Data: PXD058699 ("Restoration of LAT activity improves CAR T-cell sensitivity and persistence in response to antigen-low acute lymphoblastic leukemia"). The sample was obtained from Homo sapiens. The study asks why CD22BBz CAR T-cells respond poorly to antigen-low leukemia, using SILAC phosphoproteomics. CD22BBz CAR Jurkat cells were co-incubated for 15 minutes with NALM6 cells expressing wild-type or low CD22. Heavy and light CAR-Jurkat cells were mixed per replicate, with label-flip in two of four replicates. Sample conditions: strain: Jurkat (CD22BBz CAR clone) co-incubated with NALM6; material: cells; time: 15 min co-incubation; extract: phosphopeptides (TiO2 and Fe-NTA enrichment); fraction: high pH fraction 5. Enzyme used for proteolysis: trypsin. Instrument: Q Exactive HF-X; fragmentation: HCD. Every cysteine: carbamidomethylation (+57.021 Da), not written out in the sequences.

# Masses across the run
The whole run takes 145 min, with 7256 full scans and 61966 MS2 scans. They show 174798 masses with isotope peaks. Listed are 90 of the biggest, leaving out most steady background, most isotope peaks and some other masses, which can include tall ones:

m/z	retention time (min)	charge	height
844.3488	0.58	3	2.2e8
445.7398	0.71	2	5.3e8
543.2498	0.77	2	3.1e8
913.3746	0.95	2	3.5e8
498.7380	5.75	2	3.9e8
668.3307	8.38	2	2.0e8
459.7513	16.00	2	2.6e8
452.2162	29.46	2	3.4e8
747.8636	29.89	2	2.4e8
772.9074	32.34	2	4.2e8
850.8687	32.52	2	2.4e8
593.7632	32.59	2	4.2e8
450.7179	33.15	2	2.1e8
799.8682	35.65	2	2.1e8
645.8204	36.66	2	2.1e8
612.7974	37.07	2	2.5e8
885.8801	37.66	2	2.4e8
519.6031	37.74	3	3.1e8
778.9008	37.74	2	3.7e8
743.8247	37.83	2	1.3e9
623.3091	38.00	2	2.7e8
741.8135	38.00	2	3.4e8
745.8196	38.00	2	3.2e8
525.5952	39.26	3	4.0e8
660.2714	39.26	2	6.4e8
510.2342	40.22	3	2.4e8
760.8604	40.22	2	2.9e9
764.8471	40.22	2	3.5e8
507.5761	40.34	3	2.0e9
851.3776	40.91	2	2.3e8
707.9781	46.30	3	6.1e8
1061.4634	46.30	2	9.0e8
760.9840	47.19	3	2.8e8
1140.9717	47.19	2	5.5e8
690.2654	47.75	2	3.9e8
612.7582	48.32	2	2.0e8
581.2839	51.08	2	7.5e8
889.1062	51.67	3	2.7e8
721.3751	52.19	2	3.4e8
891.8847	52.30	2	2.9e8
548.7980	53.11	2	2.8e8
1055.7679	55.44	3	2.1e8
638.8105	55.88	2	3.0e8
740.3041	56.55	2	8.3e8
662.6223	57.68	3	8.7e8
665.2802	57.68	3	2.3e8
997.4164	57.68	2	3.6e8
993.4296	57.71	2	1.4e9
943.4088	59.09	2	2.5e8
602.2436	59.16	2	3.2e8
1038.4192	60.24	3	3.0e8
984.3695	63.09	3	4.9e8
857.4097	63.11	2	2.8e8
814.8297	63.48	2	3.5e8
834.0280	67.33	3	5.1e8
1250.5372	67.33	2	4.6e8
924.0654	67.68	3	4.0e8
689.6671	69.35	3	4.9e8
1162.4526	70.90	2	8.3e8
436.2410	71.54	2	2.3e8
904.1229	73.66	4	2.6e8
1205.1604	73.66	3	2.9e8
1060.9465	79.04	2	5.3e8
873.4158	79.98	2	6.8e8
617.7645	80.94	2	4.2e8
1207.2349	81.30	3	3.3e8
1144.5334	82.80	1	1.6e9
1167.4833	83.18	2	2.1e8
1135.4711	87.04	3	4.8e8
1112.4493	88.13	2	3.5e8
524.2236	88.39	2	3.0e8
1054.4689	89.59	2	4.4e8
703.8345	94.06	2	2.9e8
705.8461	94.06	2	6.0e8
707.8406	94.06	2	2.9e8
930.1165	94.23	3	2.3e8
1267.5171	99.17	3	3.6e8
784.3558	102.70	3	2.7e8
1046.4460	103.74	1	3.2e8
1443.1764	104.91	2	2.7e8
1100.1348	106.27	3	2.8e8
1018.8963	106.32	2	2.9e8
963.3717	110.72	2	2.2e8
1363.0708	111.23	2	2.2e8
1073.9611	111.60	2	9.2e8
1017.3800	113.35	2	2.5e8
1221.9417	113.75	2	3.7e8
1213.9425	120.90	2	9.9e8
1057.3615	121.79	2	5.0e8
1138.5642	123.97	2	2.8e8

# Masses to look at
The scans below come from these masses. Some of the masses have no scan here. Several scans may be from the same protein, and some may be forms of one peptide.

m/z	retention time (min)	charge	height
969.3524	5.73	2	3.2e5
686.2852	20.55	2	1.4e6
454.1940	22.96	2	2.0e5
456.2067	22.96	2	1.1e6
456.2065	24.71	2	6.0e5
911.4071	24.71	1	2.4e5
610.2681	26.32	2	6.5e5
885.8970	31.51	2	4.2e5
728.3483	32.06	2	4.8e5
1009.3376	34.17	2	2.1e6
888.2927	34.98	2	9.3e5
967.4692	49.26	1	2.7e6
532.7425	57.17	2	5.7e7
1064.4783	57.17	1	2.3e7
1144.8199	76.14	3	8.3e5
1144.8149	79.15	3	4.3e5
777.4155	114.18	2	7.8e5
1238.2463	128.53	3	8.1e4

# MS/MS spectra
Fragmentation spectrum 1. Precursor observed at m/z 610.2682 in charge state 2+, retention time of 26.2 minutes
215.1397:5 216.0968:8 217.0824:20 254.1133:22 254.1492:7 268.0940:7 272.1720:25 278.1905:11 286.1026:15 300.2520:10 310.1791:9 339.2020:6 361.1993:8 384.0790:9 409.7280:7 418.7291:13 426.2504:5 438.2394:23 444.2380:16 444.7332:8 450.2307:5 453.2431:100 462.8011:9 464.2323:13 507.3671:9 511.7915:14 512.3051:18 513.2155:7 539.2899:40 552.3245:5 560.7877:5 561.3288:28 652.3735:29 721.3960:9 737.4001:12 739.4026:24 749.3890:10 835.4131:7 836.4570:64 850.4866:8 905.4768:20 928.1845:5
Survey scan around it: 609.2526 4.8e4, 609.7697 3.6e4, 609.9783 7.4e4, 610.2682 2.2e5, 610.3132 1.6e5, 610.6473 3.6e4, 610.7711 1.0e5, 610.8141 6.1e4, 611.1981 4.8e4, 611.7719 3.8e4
Ions assigned: 215.14 int. LT | 217.08 b2 | 286.10 b3-H3PO4 | 310.18 y2 | 361.20 y6-H2O++ | 384.08 b3 | 409.73 y7-H2O++ | 418.73 y7++ | 438.24 y3 | 453.24 y8-H3PO4++ | 539.29 y4 | 652.37 y5 | 721.40 y6-H2O | 739.40 y6 | 836.46 y7 | 905.48 y8-H3PO4
Potential peptides: {"SES(ph)PSLTQER(+6)": "99%"}

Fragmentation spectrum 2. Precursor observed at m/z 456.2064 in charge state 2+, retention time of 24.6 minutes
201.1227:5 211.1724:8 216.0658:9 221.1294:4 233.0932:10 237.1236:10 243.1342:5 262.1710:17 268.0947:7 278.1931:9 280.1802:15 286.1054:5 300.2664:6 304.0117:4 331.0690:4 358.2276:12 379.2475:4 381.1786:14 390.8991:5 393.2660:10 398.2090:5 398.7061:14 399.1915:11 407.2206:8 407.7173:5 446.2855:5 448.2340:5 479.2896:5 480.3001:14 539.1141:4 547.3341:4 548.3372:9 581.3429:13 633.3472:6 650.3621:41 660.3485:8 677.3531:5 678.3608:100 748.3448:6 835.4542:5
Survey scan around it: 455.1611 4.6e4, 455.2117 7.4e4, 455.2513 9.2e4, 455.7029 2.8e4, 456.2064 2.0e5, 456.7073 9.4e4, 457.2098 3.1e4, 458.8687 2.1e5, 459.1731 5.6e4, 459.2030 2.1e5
Ions assigned: 233.09 b2-H3PO4 | 262.17 y2-H2O | 280.18 y2 | 331.07 b2 | 393.27 y3 | 407.22 parent-H3PO4++ | 480.30 y4 | 581.34 y5 | 650.36 y6-H3PO4 | 748.34 y6
Potential peptides: {"YS(ph)TSLEK(+4)": "99%"}

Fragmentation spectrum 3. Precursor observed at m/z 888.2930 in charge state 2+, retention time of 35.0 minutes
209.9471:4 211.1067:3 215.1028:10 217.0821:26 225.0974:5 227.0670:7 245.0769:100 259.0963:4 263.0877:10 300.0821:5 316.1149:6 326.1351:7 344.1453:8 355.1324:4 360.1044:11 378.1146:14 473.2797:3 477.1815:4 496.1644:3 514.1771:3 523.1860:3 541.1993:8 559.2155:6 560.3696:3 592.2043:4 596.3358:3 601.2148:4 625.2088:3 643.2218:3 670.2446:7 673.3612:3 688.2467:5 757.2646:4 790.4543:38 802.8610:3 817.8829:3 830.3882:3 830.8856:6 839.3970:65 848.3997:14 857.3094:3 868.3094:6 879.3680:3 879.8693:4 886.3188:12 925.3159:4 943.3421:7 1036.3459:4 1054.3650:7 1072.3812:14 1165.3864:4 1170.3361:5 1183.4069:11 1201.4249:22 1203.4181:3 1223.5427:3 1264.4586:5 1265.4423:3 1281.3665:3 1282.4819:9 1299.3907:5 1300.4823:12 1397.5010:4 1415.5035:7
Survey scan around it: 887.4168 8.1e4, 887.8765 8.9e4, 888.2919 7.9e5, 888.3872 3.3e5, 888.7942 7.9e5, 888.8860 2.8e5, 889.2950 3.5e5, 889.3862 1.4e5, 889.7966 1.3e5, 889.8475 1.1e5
Ions assigned: 215.10 int. VD | 245.08 y2-H2O | 263.09 y2 | 316.11 int. GEE | 326.14 int. EVD-H2O | 344.15 int. EVD | 355.13 b6-H2O | 360.10 y3-H2O | 378.11 y3 | 477.18 y4 | 541.20 b8-H2O | 559.22 b8 | 670.24 b9-H2O | 688.25 b9 | 757.26 b10-H3PO4 | 886.32 b11-H3PO4 | 943.34 b12-H3PO4 | 1072.38 b13-H3PO4 | 1170.34 b13 | 1201.42 b14-H3PO4 | 1281.37 b14-H2O | 1299.39 b14 | 1300.48 b15-H3PO4 | 1415.50 b16-H3PO4
Potential peptides: {"GGGSGGGEES(ph)EGEEVDED": "98%"}

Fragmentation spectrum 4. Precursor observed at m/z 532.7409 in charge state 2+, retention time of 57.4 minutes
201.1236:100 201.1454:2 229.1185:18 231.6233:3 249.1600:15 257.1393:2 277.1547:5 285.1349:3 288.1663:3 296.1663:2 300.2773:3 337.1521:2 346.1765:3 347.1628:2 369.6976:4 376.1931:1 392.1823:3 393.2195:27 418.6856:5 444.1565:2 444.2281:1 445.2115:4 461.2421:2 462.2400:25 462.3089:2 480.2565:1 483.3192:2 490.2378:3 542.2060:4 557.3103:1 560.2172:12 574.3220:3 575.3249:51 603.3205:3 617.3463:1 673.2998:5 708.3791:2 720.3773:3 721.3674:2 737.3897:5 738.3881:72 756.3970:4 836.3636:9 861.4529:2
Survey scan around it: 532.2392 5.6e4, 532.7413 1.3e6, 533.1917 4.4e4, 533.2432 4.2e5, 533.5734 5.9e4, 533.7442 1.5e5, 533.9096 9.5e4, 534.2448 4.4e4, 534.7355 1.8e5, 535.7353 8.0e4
Ions assigned: 201.12 a2 | 229.12 b2 | 231.62 y4-H3PO4++ | 249.16 int. IY-CO | 277.15 int. IY | 288.17 y5-H3PO4++ | 296.17 y2 | 337.15 y5++ | 369.70 y6-H3PO4++ | 376.19 y3-NH3 | 392.18 b3 | 393.22 y3 | 418.69 y6++ | 444.16 int. YLS(ph) | 462.24 y4-H3PO4 | 542.21 y4-H2O | 560.22 y4 | 575.32 y5-H3PO4 | 673.30 y5 | 738.39 y6-H3PO4 | 836.36 y6
Potential peptides: {"DIYLS(ph)PDR(+6)": "99%"}

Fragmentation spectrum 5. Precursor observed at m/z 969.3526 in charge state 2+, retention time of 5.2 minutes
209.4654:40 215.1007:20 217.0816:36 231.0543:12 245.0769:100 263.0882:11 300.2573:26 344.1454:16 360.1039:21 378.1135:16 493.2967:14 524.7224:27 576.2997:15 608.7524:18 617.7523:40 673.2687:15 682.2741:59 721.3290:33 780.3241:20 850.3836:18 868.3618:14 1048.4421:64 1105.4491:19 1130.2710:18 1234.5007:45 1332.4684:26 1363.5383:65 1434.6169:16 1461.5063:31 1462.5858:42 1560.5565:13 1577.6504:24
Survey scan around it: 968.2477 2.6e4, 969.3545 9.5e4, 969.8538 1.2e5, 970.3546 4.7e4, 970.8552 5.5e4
Compared with scan 3, this peptide measures about 162.12 Da heavier. The peaks in common include that scan's y2 and y3. Moved by the same mass: scan 3's b8 to 721.33 (b9 here), b9 to 850.38 (b10 here), b13 to 1332.47 (b14 here), b14 to 1461.51 (b15 here).
Ions assigned: 215.10 int. VD | 245.08 y2-H2O | 263.09 y2 | 344.15 int. EVD | 360.10 y3-H2O | 378.11 y3 | 524.72 b12-H3PO4++ | 617.75 b14-H3PO4++ | 682.27 b15-H3PO4++ | 721.33 b9 | 850.38 b10 | 1048.44 b12-H3PO4 | 1105.45 b13-H3PO4 | 1234.50 b14-H3PO4 | 1332.47 b14 | 1363.54 b15-H3PO4 | 1461.51 b15 | 1462.59 b16-H3PO4 | 1577.65 b17-H3PO4
Potential peptides: {"R(+6)GGGSGGGEES(ph)EGEEVDED": "90%"}

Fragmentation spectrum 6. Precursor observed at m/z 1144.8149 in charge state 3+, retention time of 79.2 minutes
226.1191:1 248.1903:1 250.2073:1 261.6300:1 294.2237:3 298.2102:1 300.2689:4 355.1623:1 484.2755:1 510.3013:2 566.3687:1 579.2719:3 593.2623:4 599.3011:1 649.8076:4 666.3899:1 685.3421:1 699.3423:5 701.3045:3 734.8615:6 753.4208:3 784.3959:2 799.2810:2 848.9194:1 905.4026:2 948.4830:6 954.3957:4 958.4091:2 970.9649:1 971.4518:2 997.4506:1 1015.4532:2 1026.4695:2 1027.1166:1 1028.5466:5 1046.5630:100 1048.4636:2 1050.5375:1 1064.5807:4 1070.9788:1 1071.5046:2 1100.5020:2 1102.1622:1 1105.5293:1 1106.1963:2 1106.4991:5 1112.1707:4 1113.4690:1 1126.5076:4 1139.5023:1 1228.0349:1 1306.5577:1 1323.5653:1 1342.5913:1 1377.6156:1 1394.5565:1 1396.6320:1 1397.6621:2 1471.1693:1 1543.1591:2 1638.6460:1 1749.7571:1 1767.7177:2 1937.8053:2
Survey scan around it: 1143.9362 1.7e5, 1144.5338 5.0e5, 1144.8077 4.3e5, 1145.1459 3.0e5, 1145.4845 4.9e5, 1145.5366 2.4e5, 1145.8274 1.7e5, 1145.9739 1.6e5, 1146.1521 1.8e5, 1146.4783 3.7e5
Ions assigned: 484.28 b4 | 593.26 y9++ | 649.81 y10++ | 699.34 y11++ | 1106.50 b9 | 1112.17 parent-H3PO4+++ | 1323.57 b11 | 1397.66 y11 | 1937.81 b17-H3PO4
Potential peptides: {"LEQLAT(ph)CPLCGGS(ph)FEDPVLLACEHSFCR(+6)": "55%"}

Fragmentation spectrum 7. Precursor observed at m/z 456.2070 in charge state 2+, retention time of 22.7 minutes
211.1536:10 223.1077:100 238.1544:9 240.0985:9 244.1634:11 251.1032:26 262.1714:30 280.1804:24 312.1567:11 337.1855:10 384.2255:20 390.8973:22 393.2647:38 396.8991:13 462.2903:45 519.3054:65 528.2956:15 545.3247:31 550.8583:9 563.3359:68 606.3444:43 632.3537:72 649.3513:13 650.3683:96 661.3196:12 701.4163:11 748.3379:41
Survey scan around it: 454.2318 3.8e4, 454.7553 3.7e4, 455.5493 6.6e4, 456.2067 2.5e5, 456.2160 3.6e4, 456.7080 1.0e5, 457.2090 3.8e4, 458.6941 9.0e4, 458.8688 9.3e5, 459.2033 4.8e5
The same precursor as scan 2, but 2 min earlier. A modification may sit on another residue here, which would move the fragments between the two sites. The peaks in common include scan 2's y2, y3 and y6.
Ions assigned: 223.11 a2 | 251.10 b2 | 262.17 y2-H2O | 280.18 y2 | 393.26 y3 | 462.29 y4-H3PO4 | 563.34 y5-H3PO4 | 650.37 y6-H3PO4 | 661.32 y5 | 748.34 y6
Potential peptides: {"YSTS(ph)LEK(+4)": "90%", "YST(ph)SLEK(+4)": "10%"}

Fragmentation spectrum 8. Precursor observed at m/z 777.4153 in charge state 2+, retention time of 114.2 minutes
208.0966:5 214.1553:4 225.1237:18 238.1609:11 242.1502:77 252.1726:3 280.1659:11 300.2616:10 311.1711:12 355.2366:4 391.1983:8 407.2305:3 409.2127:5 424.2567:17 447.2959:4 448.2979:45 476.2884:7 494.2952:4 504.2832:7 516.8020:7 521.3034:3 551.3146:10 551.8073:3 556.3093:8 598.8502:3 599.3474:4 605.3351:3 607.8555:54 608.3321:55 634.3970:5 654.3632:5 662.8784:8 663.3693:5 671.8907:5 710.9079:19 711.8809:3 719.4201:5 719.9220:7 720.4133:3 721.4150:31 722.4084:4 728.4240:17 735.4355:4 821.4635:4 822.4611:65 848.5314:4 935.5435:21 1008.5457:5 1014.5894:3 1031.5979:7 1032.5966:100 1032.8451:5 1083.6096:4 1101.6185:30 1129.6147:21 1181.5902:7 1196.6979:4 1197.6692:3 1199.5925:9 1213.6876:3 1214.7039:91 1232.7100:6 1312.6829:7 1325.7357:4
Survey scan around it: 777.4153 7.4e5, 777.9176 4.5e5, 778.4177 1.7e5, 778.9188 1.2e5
Ions assigned: 214.16 a2 | 225.12 b2-NH3 | 238.16 y2 | 242.15 b2 | 355.24 b3 | 424.26 b4-H3PO4 | 448.30 y4 | 516.80 y9++ | 521.30 b5-H3PO4 | 551.31 y10-H3PO4++ | 607.86 y11-H3PO4++ | 608.33 y5 | 634.40 b6-H3PO4 | 671.89 y12-H3PO4++ | 721.42 y6 | 728.42 parent-H3PO4++ | 735.44 b7-H3PO4 | 822.46 y7 | 848.53 b8-H3PO4 | 935.54 y8 | 1008.55 b9-H3PO4 | 1014.59 y9-H2O | 1032.60 y9 | 1101.62 y10-H3PO4 | 1181.59 y10-H2O | 1199.59 y10 | 1214.70 y11-H3PO4 | 1312.68 y11
Potential peptides: {"LQLS(ph)PLTLCPLGR(+6)": "99%"}

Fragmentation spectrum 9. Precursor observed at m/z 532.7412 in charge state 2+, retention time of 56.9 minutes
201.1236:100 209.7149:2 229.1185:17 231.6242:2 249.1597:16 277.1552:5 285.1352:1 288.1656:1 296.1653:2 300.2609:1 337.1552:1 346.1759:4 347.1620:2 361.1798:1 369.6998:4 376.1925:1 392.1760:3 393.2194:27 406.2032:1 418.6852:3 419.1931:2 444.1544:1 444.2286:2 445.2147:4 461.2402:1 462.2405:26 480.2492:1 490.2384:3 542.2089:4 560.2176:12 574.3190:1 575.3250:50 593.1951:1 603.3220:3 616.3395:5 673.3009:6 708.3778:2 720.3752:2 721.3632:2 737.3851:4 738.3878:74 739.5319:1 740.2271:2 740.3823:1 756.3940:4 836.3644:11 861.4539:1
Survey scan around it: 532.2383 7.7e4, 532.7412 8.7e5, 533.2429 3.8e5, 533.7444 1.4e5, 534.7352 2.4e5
Same precursor as scan 4 and at about the same time. The peaks in common include scan 4's b2, y2, y3, y4, y5, y5++, y6 and y6++.
Ions assigned: 201.12 a2 | 229.12 b2 | 231.62 y4-H3PO4++ | 249.16 int. IY-CO | 277.16 int. IY | 288.17 y5-H3PO4++ | 296.17 y2 | 337.16 y5++ | 369.70 y6-H3PO4++ | 376.19 y3-NH3 | 393.22 y3 | 418.69 y6++ | 444.15 int. YLS(ph) | 462.24 y4-H3PO4 | 542.21 y4-H2O | 560.22 y4 | 575.33 y5-H3PO4 | 673.30 y5 | 738.39 y6-H3PO4 | 836.36 y6
Potential peptides: {"DIYLS(ph)PDR(+6)": "99%"}

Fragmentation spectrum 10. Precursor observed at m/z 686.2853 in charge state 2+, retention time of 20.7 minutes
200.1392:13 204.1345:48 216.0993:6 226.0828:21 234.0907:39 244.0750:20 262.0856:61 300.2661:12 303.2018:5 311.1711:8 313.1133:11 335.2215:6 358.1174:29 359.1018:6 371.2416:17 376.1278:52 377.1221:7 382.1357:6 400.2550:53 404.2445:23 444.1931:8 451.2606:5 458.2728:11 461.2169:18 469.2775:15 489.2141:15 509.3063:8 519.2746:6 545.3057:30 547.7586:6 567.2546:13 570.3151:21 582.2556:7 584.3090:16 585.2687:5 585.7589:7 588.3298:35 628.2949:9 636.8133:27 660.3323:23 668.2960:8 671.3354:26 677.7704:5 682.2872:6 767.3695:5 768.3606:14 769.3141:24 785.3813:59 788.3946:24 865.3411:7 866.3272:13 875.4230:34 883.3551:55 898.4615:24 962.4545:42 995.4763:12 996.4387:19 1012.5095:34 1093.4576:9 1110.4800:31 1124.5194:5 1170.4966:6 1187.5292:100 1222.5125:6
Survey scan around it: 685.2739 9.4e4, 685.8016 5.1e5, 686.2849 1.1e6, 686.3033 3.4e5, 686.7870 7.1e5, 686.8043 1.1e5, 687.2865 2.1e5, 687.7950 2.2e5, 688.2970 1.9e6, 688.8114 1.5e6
Ions assigned: 204.13 y2 | 216.10 int. TN | 234.09 a2 | 244.08 b2-H2O | 262.09 b2 | 303.20 y3 | 358.12 b3-H2O | 359.10 b3-NH3 | 376.13 b3 | 400.26 y4 | 461.22 a4 | 469.28 y5-H3PO4 | 489.21 b4 | 567.25 y5 | 584.31 y6-H3PO4 | 671.34 y7-H3PO4 | 677.77 parent-NH3++ | 682.29 y6 | 769.31 y7 | 785.38 y8-H3PO4 | 865.34 y8-H2O | 866.33 y8-NH3 | 883.36 y8 | 898.46 y9-H3PO4 | 996.44 y9 | 1012.51 y10-H3PO4 | 1093.46 y10-NH3 | 1110.48 y10
Potential peptides: {"CTNINSDS(ph)PVGK": "99%"}

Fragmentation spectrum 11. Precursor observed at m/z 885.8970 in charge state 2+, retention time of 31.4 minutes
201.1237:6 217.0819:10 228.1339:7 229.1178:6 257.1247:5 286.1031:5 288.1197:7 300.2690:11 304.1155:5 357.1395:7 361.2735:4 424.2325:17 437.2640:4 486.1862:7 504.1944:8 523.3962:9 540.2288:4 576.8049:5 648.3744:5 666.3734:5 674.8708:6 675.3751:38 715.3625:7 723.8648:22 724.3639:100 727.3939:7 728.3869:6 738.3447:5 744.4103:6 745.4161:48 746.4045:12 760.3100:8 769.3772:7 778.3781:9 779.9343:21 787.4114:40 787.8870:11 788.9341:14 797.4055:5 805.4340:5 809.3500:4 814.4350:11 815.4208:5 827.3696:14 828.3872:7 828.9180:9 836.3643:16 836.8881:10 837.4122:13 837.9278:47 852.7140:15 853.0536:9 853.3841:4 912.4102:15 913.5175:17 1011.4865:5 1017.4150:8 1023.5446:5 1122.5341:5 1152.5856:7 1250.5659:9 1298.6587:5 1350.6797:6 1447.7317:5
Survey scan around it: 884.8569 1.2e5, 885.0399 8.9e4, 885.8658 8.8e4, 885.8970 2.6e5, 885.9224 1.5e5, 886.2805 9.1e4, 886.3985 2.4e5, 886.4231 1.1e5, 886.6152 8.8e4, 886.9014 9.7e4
Ions assigned: 217.08 b2 | 286.10 b3-H2O | 288.12 int. ESA | 304.12 b3 | 357.14 b4-H2O | 437.26 y4 | 486.19 b5-H2O | 504.19 b5 | 727.39 y7-H2O | 728.39 y7-NH3 | 745.42 y7 | 760.31 b7 | 814.44 y8-H3PO4 | 912.41 y8 | 913.52 y9-H3PO4 | 1011.49 y9 | 1250.57 y11-NH3 | 1298.66 y12-H3PO4
Potential peptides: {"SESAEQQVS(ph)PPNTNAK(+4)": "99%"}

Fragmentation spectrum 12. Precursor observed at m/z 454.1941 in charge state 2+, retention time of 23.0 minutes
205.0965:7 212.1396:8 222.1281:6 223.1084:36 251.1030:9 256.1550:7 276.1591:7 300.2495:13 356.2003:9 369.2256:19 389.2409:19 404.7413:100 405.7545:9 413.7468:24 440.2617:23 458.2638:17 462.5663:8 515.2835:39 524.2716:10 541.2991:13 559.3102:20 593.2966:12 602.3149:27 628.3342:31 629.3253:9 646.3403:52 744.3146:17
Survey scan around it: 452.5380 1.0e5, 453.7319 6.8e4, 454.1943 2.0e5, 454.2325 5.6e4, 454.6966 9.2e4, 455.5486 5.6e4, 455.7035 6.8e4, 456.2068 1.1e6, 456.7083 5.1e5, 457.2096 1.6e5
Compared with scan 2, the neutral mass is about 4.02 Da lighter. Moved by the same mass: scan 2's y2 to 276.16, y3 to 389.24, y6 to 744.31.
Ions assigned: 223.11 a2 | 251.10 b2 | 276.16 y2 | 389.24 y3 | 458.26 y4-H3PO4 | 559.31 y5-H3PO4 | 646.34 y6-H3PO4 | 744.31 y6
Potential peptides: {"YSTS(ph)LEK": "95%"}

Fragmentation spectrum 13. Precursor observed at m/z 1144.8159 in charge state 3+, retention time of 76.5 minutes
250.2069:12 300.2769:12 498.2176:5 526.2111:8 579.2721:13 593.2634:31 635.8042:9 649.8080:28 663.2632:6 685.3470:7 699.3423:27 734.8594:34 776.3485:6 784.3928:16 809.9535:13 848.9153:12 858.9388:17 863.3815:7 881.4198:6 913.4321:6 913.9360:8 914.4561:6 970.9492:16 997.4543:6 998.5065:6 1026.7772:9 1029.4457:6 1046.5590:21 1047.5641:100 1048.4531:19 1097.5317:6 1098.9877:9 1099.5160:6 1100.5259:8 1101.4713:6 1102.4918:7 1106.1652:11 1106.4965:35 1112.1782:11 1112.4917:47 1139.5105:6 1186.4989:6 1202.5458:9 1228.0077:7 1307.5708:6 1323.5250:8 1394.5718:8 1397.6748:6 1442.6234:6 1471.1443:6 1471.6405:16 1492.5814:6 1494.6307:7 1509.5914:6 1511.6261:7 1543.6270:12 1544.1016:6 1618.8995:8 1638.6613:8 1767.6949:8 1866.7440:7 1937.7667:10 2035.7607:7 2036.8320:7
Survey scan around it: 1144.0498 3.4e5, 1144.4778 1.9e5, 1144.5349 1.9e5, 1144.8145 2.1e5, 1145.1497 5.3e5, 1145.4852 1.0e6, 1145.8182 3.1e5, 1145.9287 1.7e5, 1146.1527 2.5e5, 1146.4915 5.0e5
Ions assigned: nothing assigned
Potential peptides: unknown

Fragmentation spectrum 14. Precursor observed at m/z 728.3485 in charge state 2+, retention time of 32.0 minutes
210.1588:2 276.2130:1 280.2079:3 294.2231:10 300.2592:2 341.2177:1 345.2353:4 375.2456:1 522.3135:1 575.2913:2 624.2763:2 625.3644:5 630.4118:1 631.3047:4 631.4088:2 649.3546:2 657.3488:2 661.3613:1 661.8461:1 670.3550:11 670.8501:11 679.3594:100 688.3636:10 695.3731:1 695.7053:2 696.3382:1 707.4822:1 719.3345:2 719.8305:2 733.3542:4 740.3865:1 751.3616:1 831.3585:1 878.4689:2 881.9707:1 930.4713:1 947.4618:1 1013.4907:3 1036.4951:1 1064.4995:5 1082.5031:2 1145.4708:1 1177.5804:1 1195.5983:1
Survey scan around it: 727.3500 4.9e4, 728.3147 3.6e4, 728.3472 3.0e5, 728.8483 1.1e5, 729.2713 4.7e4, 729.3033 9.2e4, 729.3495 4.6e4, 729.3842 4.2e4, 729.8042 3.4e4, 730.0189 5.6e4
Ions assigned: 276.21 b2 | 294.22 y2 | 345.24 b3-H3PO4 | 625.36 y5 | 679.36 parent-H3PO4++ | 719.33 parent-H2O++ | 719.83 parent-NH3++ | 733.35 b7-H3PO4 | 740.39 y6 | 1013.49 y9 | 1064.50 b10-H3PO4 | 1082.50 y10-H3PO4 | 1177.58 b11-H3PO4 | 1195.60 y11-H3PO4
Potential peptides: {"R(+6)LS(ph)SGEDTTELR(+6)": "98%"}

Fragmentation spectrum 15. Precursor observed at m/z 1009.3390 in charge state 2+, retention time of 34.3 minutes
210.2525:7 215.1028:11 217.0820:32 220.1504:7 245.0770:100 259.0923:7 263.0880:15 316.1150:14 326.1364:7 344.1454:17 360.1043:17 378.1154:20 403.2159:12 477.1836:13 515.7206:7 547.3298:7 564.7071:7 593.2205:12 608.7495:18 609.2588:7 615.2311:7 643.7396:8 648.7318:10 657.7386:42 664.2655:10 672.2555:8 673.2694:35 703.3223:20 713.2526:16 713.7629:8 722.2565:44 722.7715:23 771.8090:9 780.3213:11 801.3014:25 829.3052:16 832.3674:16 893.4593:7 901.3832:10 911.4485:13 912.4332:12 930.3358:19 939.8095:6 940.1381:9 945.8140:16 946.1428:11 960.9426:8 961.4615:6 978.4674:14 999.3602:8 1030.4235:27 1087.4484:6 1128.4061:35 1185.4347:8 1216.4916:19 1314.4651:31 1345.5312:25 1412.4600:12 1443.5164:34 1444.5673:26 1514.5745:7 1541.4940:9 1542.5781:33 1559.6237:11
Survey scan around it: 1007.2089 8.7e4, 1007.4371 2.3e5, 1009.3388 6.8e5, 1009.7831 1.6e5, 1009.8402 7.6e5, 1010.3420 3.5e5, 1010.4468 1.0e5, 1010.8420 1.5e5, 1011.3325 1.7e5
Relative to scan 5, this peptide measures about 79.97 Da heavier. The peaks in common include scan 5's y2 and y3. Moved by the same mass: that scan's b9 to 801.30, b10 to 930.34, b14 to 1412.46, b15 to 1541.49.
Ions assigned: 215.10 int. VD | 220.15 b2 | 245.08 y2-H2O | 259.09 int. EE | 263.09 y2 | 316.12 int. GEE | 326.14 int. EVD-H2O | 344.15 int. EVD | 360.10 y3-H2O | 378.12 y3 | 403.22 b5-H3PO4 | 477.18 y4 | 564.71 b12-H3PO4++ | 593.22 b13-H3PO4++ | 615.23 b7 | 657.74 b14-H3PO4++ | 672.26 b8 | 703.32 b9-H3PO4 | 722.26 b15-H3PO4++ | 801.30 b9 | 829.31 b17-H3PO4++ | 832.37 b10-H3PO4 | 930.34 b10 | 999.36 b11-H3PO4 | 1128.41 b12-H3PO4 | 1185.43 b13-H3PO4 | 1314.47 b14-H3PO4 | 1412.46 b14 | 1443.52 b15-H3PO4 | 1541.49 b15 | 1542.58 b16-H3PO4
Potential peptides: {"R(+6)GGGS(ph)GGGEES(ph)EGEEVDED": "99%"}

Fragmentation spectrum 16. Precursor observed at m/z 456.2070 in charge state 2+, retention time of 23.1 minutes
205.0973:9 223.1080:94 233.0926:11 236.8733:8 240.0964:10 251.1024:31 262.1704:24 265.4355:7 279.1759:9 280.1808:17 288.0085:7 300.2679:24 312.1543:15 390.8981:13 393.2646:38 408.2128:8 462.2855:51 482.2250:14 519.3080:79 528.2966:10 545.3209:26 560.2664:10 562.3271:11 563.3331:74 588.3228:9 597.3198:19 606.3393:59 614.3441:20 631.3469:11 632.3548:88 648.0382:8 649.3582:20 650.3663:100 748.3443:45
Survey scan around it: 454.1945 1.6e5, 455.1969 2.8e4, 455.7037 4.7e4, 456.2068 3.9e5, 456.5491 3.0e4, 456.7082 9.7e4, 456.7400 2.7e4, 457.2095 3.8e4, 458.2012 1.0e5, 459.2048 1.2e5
The same precursor as scan 7 and at about the same time. The peaks in common include scan 7's b2, y2, y3 and y6.
Ions assigned: 223.11 a2 | 233.09 b2-H2O | 251.10 b2 | 262.17 y2-H2O | 280.18 y2 | 393.26 y3 | 462.29 y4-H3PO4 | 560.27 y4 | 563.33 y5-H3PO4 | 650.37 y6-H3PO4 | 748.34 y6
Potential peptides: {"YSTS(ph)LEK(+4)": "98%"}

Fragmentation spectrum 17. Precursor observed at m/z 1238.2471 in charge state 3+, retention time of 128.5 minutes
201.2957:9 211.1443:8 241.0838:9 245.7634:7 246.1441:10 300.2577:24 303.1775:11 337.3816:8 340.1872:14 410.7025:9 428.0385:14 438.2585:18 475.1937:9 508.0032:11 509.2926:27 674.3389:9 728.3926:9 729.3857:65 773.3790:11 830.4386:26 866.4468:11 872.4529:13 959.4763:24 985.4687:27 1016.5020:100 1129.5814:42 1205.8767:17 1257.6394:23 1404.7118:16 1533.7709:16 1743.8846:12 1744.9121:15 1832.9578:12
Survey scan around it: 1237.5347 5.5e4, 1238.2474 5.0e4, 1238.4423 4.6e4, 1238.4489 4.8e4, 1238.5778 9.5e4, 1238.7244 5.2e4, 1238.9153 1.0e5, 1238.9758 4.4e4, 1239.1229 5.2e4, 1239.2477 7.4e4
Ions assigned: 211.14 int. PI | 303.18 y2 | 340.19 int. PIE | 728.39 int. PIEFQI | 729.39 y6 | 830.44 y7 | 872.45 y15++ | 959.48 y8 | 1016.50 y9 | 1129.58 y10 | 1257.64 y11 | 1404.71 y12 | 1533.77 y13 | 1743.88 y15
Potential peptides: {"YSLGSITS(ph)PSPISS(ph)PTFSPIEFQIGETPLSEQR": "10%", "YSLGSITS(ph)PSPISSPTFS(ph)PIEFQIGETPLSEQR": "5%", "YSLGSITS(ph)PS(ph)PISSPTFSPIEFQIGETPLSEQR": "5%", "YSLGSITSPS(ph)PISS(ph)PTFSPIEFQIGETPLSEQR": "5%"}

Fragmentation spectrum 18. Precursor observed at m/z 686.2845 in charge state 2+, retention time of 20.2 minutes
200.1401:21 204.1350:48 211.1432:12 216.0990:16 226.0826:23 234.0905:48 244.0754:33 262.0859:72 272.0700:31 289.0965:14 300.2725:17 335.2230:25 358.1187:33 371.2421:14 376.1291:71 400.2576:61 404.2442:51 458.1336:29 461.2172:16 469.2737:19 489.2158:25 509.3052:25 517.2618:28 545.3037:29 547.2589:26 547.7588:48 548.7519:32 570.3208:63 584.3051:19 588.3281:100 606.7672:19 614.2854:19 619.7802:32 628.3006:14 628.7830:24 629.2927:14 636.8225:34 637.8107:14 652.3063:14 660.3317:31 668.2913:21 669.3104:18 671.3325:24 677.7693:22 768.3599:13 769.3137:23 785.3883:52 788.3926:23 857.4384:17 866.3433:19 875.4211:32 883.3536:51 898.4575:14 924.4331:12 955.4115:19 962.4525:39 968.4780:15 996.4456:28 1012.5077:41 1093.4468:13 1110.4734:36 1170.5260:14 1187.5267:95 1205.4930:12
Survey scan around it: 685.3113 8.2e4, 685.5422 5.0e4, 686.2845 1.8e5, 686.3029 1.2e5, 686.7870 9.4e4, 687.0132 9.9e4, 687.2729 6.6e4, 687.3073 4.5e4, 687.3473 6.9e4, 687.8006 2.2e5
Same precursor as scan 10 and at about the same time. The peaks in common include scan 10's b3, b4, y2, y4, y7, y8, y9 and y10.
Ions assigned: 204.14 y2 | 234.09 a2 | 244.08 b2-H2O | 262.09 b2 | 358.12 b3-H2O | 376.13 b3 | 400.26 y4 | 461.22 a4 | 469.27 y5-H3PO4 | 489.22 b4 | 584.31 y6-H3PO4 | 671.33 y7-H3PO4 | 677.77 parent-NH3++ | 769.31 y7 | 785.39 y8-H3PO4 | 866.34 y8-NH3 | 883.35 y8 | 898.46 y9-H3PO4 | 996.45 y9 | 1012.51 y10-H3PO4 | 1093.45 y10-NH3 | 1110.47 y10
Potential peptides: {"CTNINSDS(ph)PVGK": "98%"}

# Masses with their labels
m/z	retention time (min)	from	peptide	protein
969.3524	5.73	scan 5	R(+6)GGGSGGGEES(ph)EGEEVDED	PURB
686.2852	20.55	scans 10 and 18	CTNINSDS(ph)PVGK	BORA
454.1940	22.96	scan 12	YSTS(ph)LEK	SART3
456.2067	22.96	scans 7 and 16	YSTS(ph)LEK(+4)	SART3
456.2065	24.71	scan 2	YS(ph)TSLEK(+4)	SART3
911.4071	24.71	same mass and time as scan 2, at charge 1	YS(ph)TSLEK(+4)	SART3
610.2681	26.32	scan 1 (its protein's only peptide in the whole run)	SES(ph)PSLTQER(+6)	FANCD2 (rests on one peptide)
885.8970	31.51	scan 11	SESAEQQVS(ph)PPNTNAK(+4)	HIVEP3
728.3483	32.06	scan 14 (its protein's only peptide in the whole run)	R(+6)LS(ph)SGEDTTELR(+6)	RBM27 (rests on one peptide)
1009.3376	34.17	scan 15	R(+6)GGGS(ph)GGGEES(ph)EGEEVDED	PURB
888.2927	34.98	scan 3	GGGSGGGEES(ph)EGEEVDED	PURB
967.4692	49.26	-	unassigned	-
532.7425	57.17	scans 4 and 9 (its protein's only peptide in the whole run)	DIYLS(ph)PDR(+6)	ZRSR2 (rests on one peptide)
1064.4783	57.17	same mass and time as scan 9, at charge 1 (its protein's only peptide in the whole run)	DIYLS(ph)PDR(+6)	ZRSR2 (rests on one peptide)
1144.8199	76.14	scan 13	unassigned	-
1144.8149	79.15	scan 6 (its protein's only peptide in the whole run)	LEQLAT(ph)CPLCGGS(ph)FEDPVLLACEHSFCR(+6) (uncertain)	RNF39, if the peptide is right (rests on one peptide)
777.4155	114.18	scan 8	LQLS(ph)PLTLCPLGR(+6)	HIVEP3
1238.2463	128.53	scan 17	YSLGSITS(ph)PSPISS(ph)PTFSPIEFQIGETPLSEQR (only a guess)	BORA, if the peptide is right

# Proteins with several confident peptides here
- Scans 3, 5 and 15: 2 peptides of Transcriptional regulator protein Pur-beta (PURB, Q96QR8). These scans cover residues 294-312 of its 312 residues.
- Scans 8 and 11: 2 peptides of Transcription factor HIVEP3 (HIVEP3, Q5T1R4). These scans cover residues 397-412 and 2031-2043 of its 2406 residues.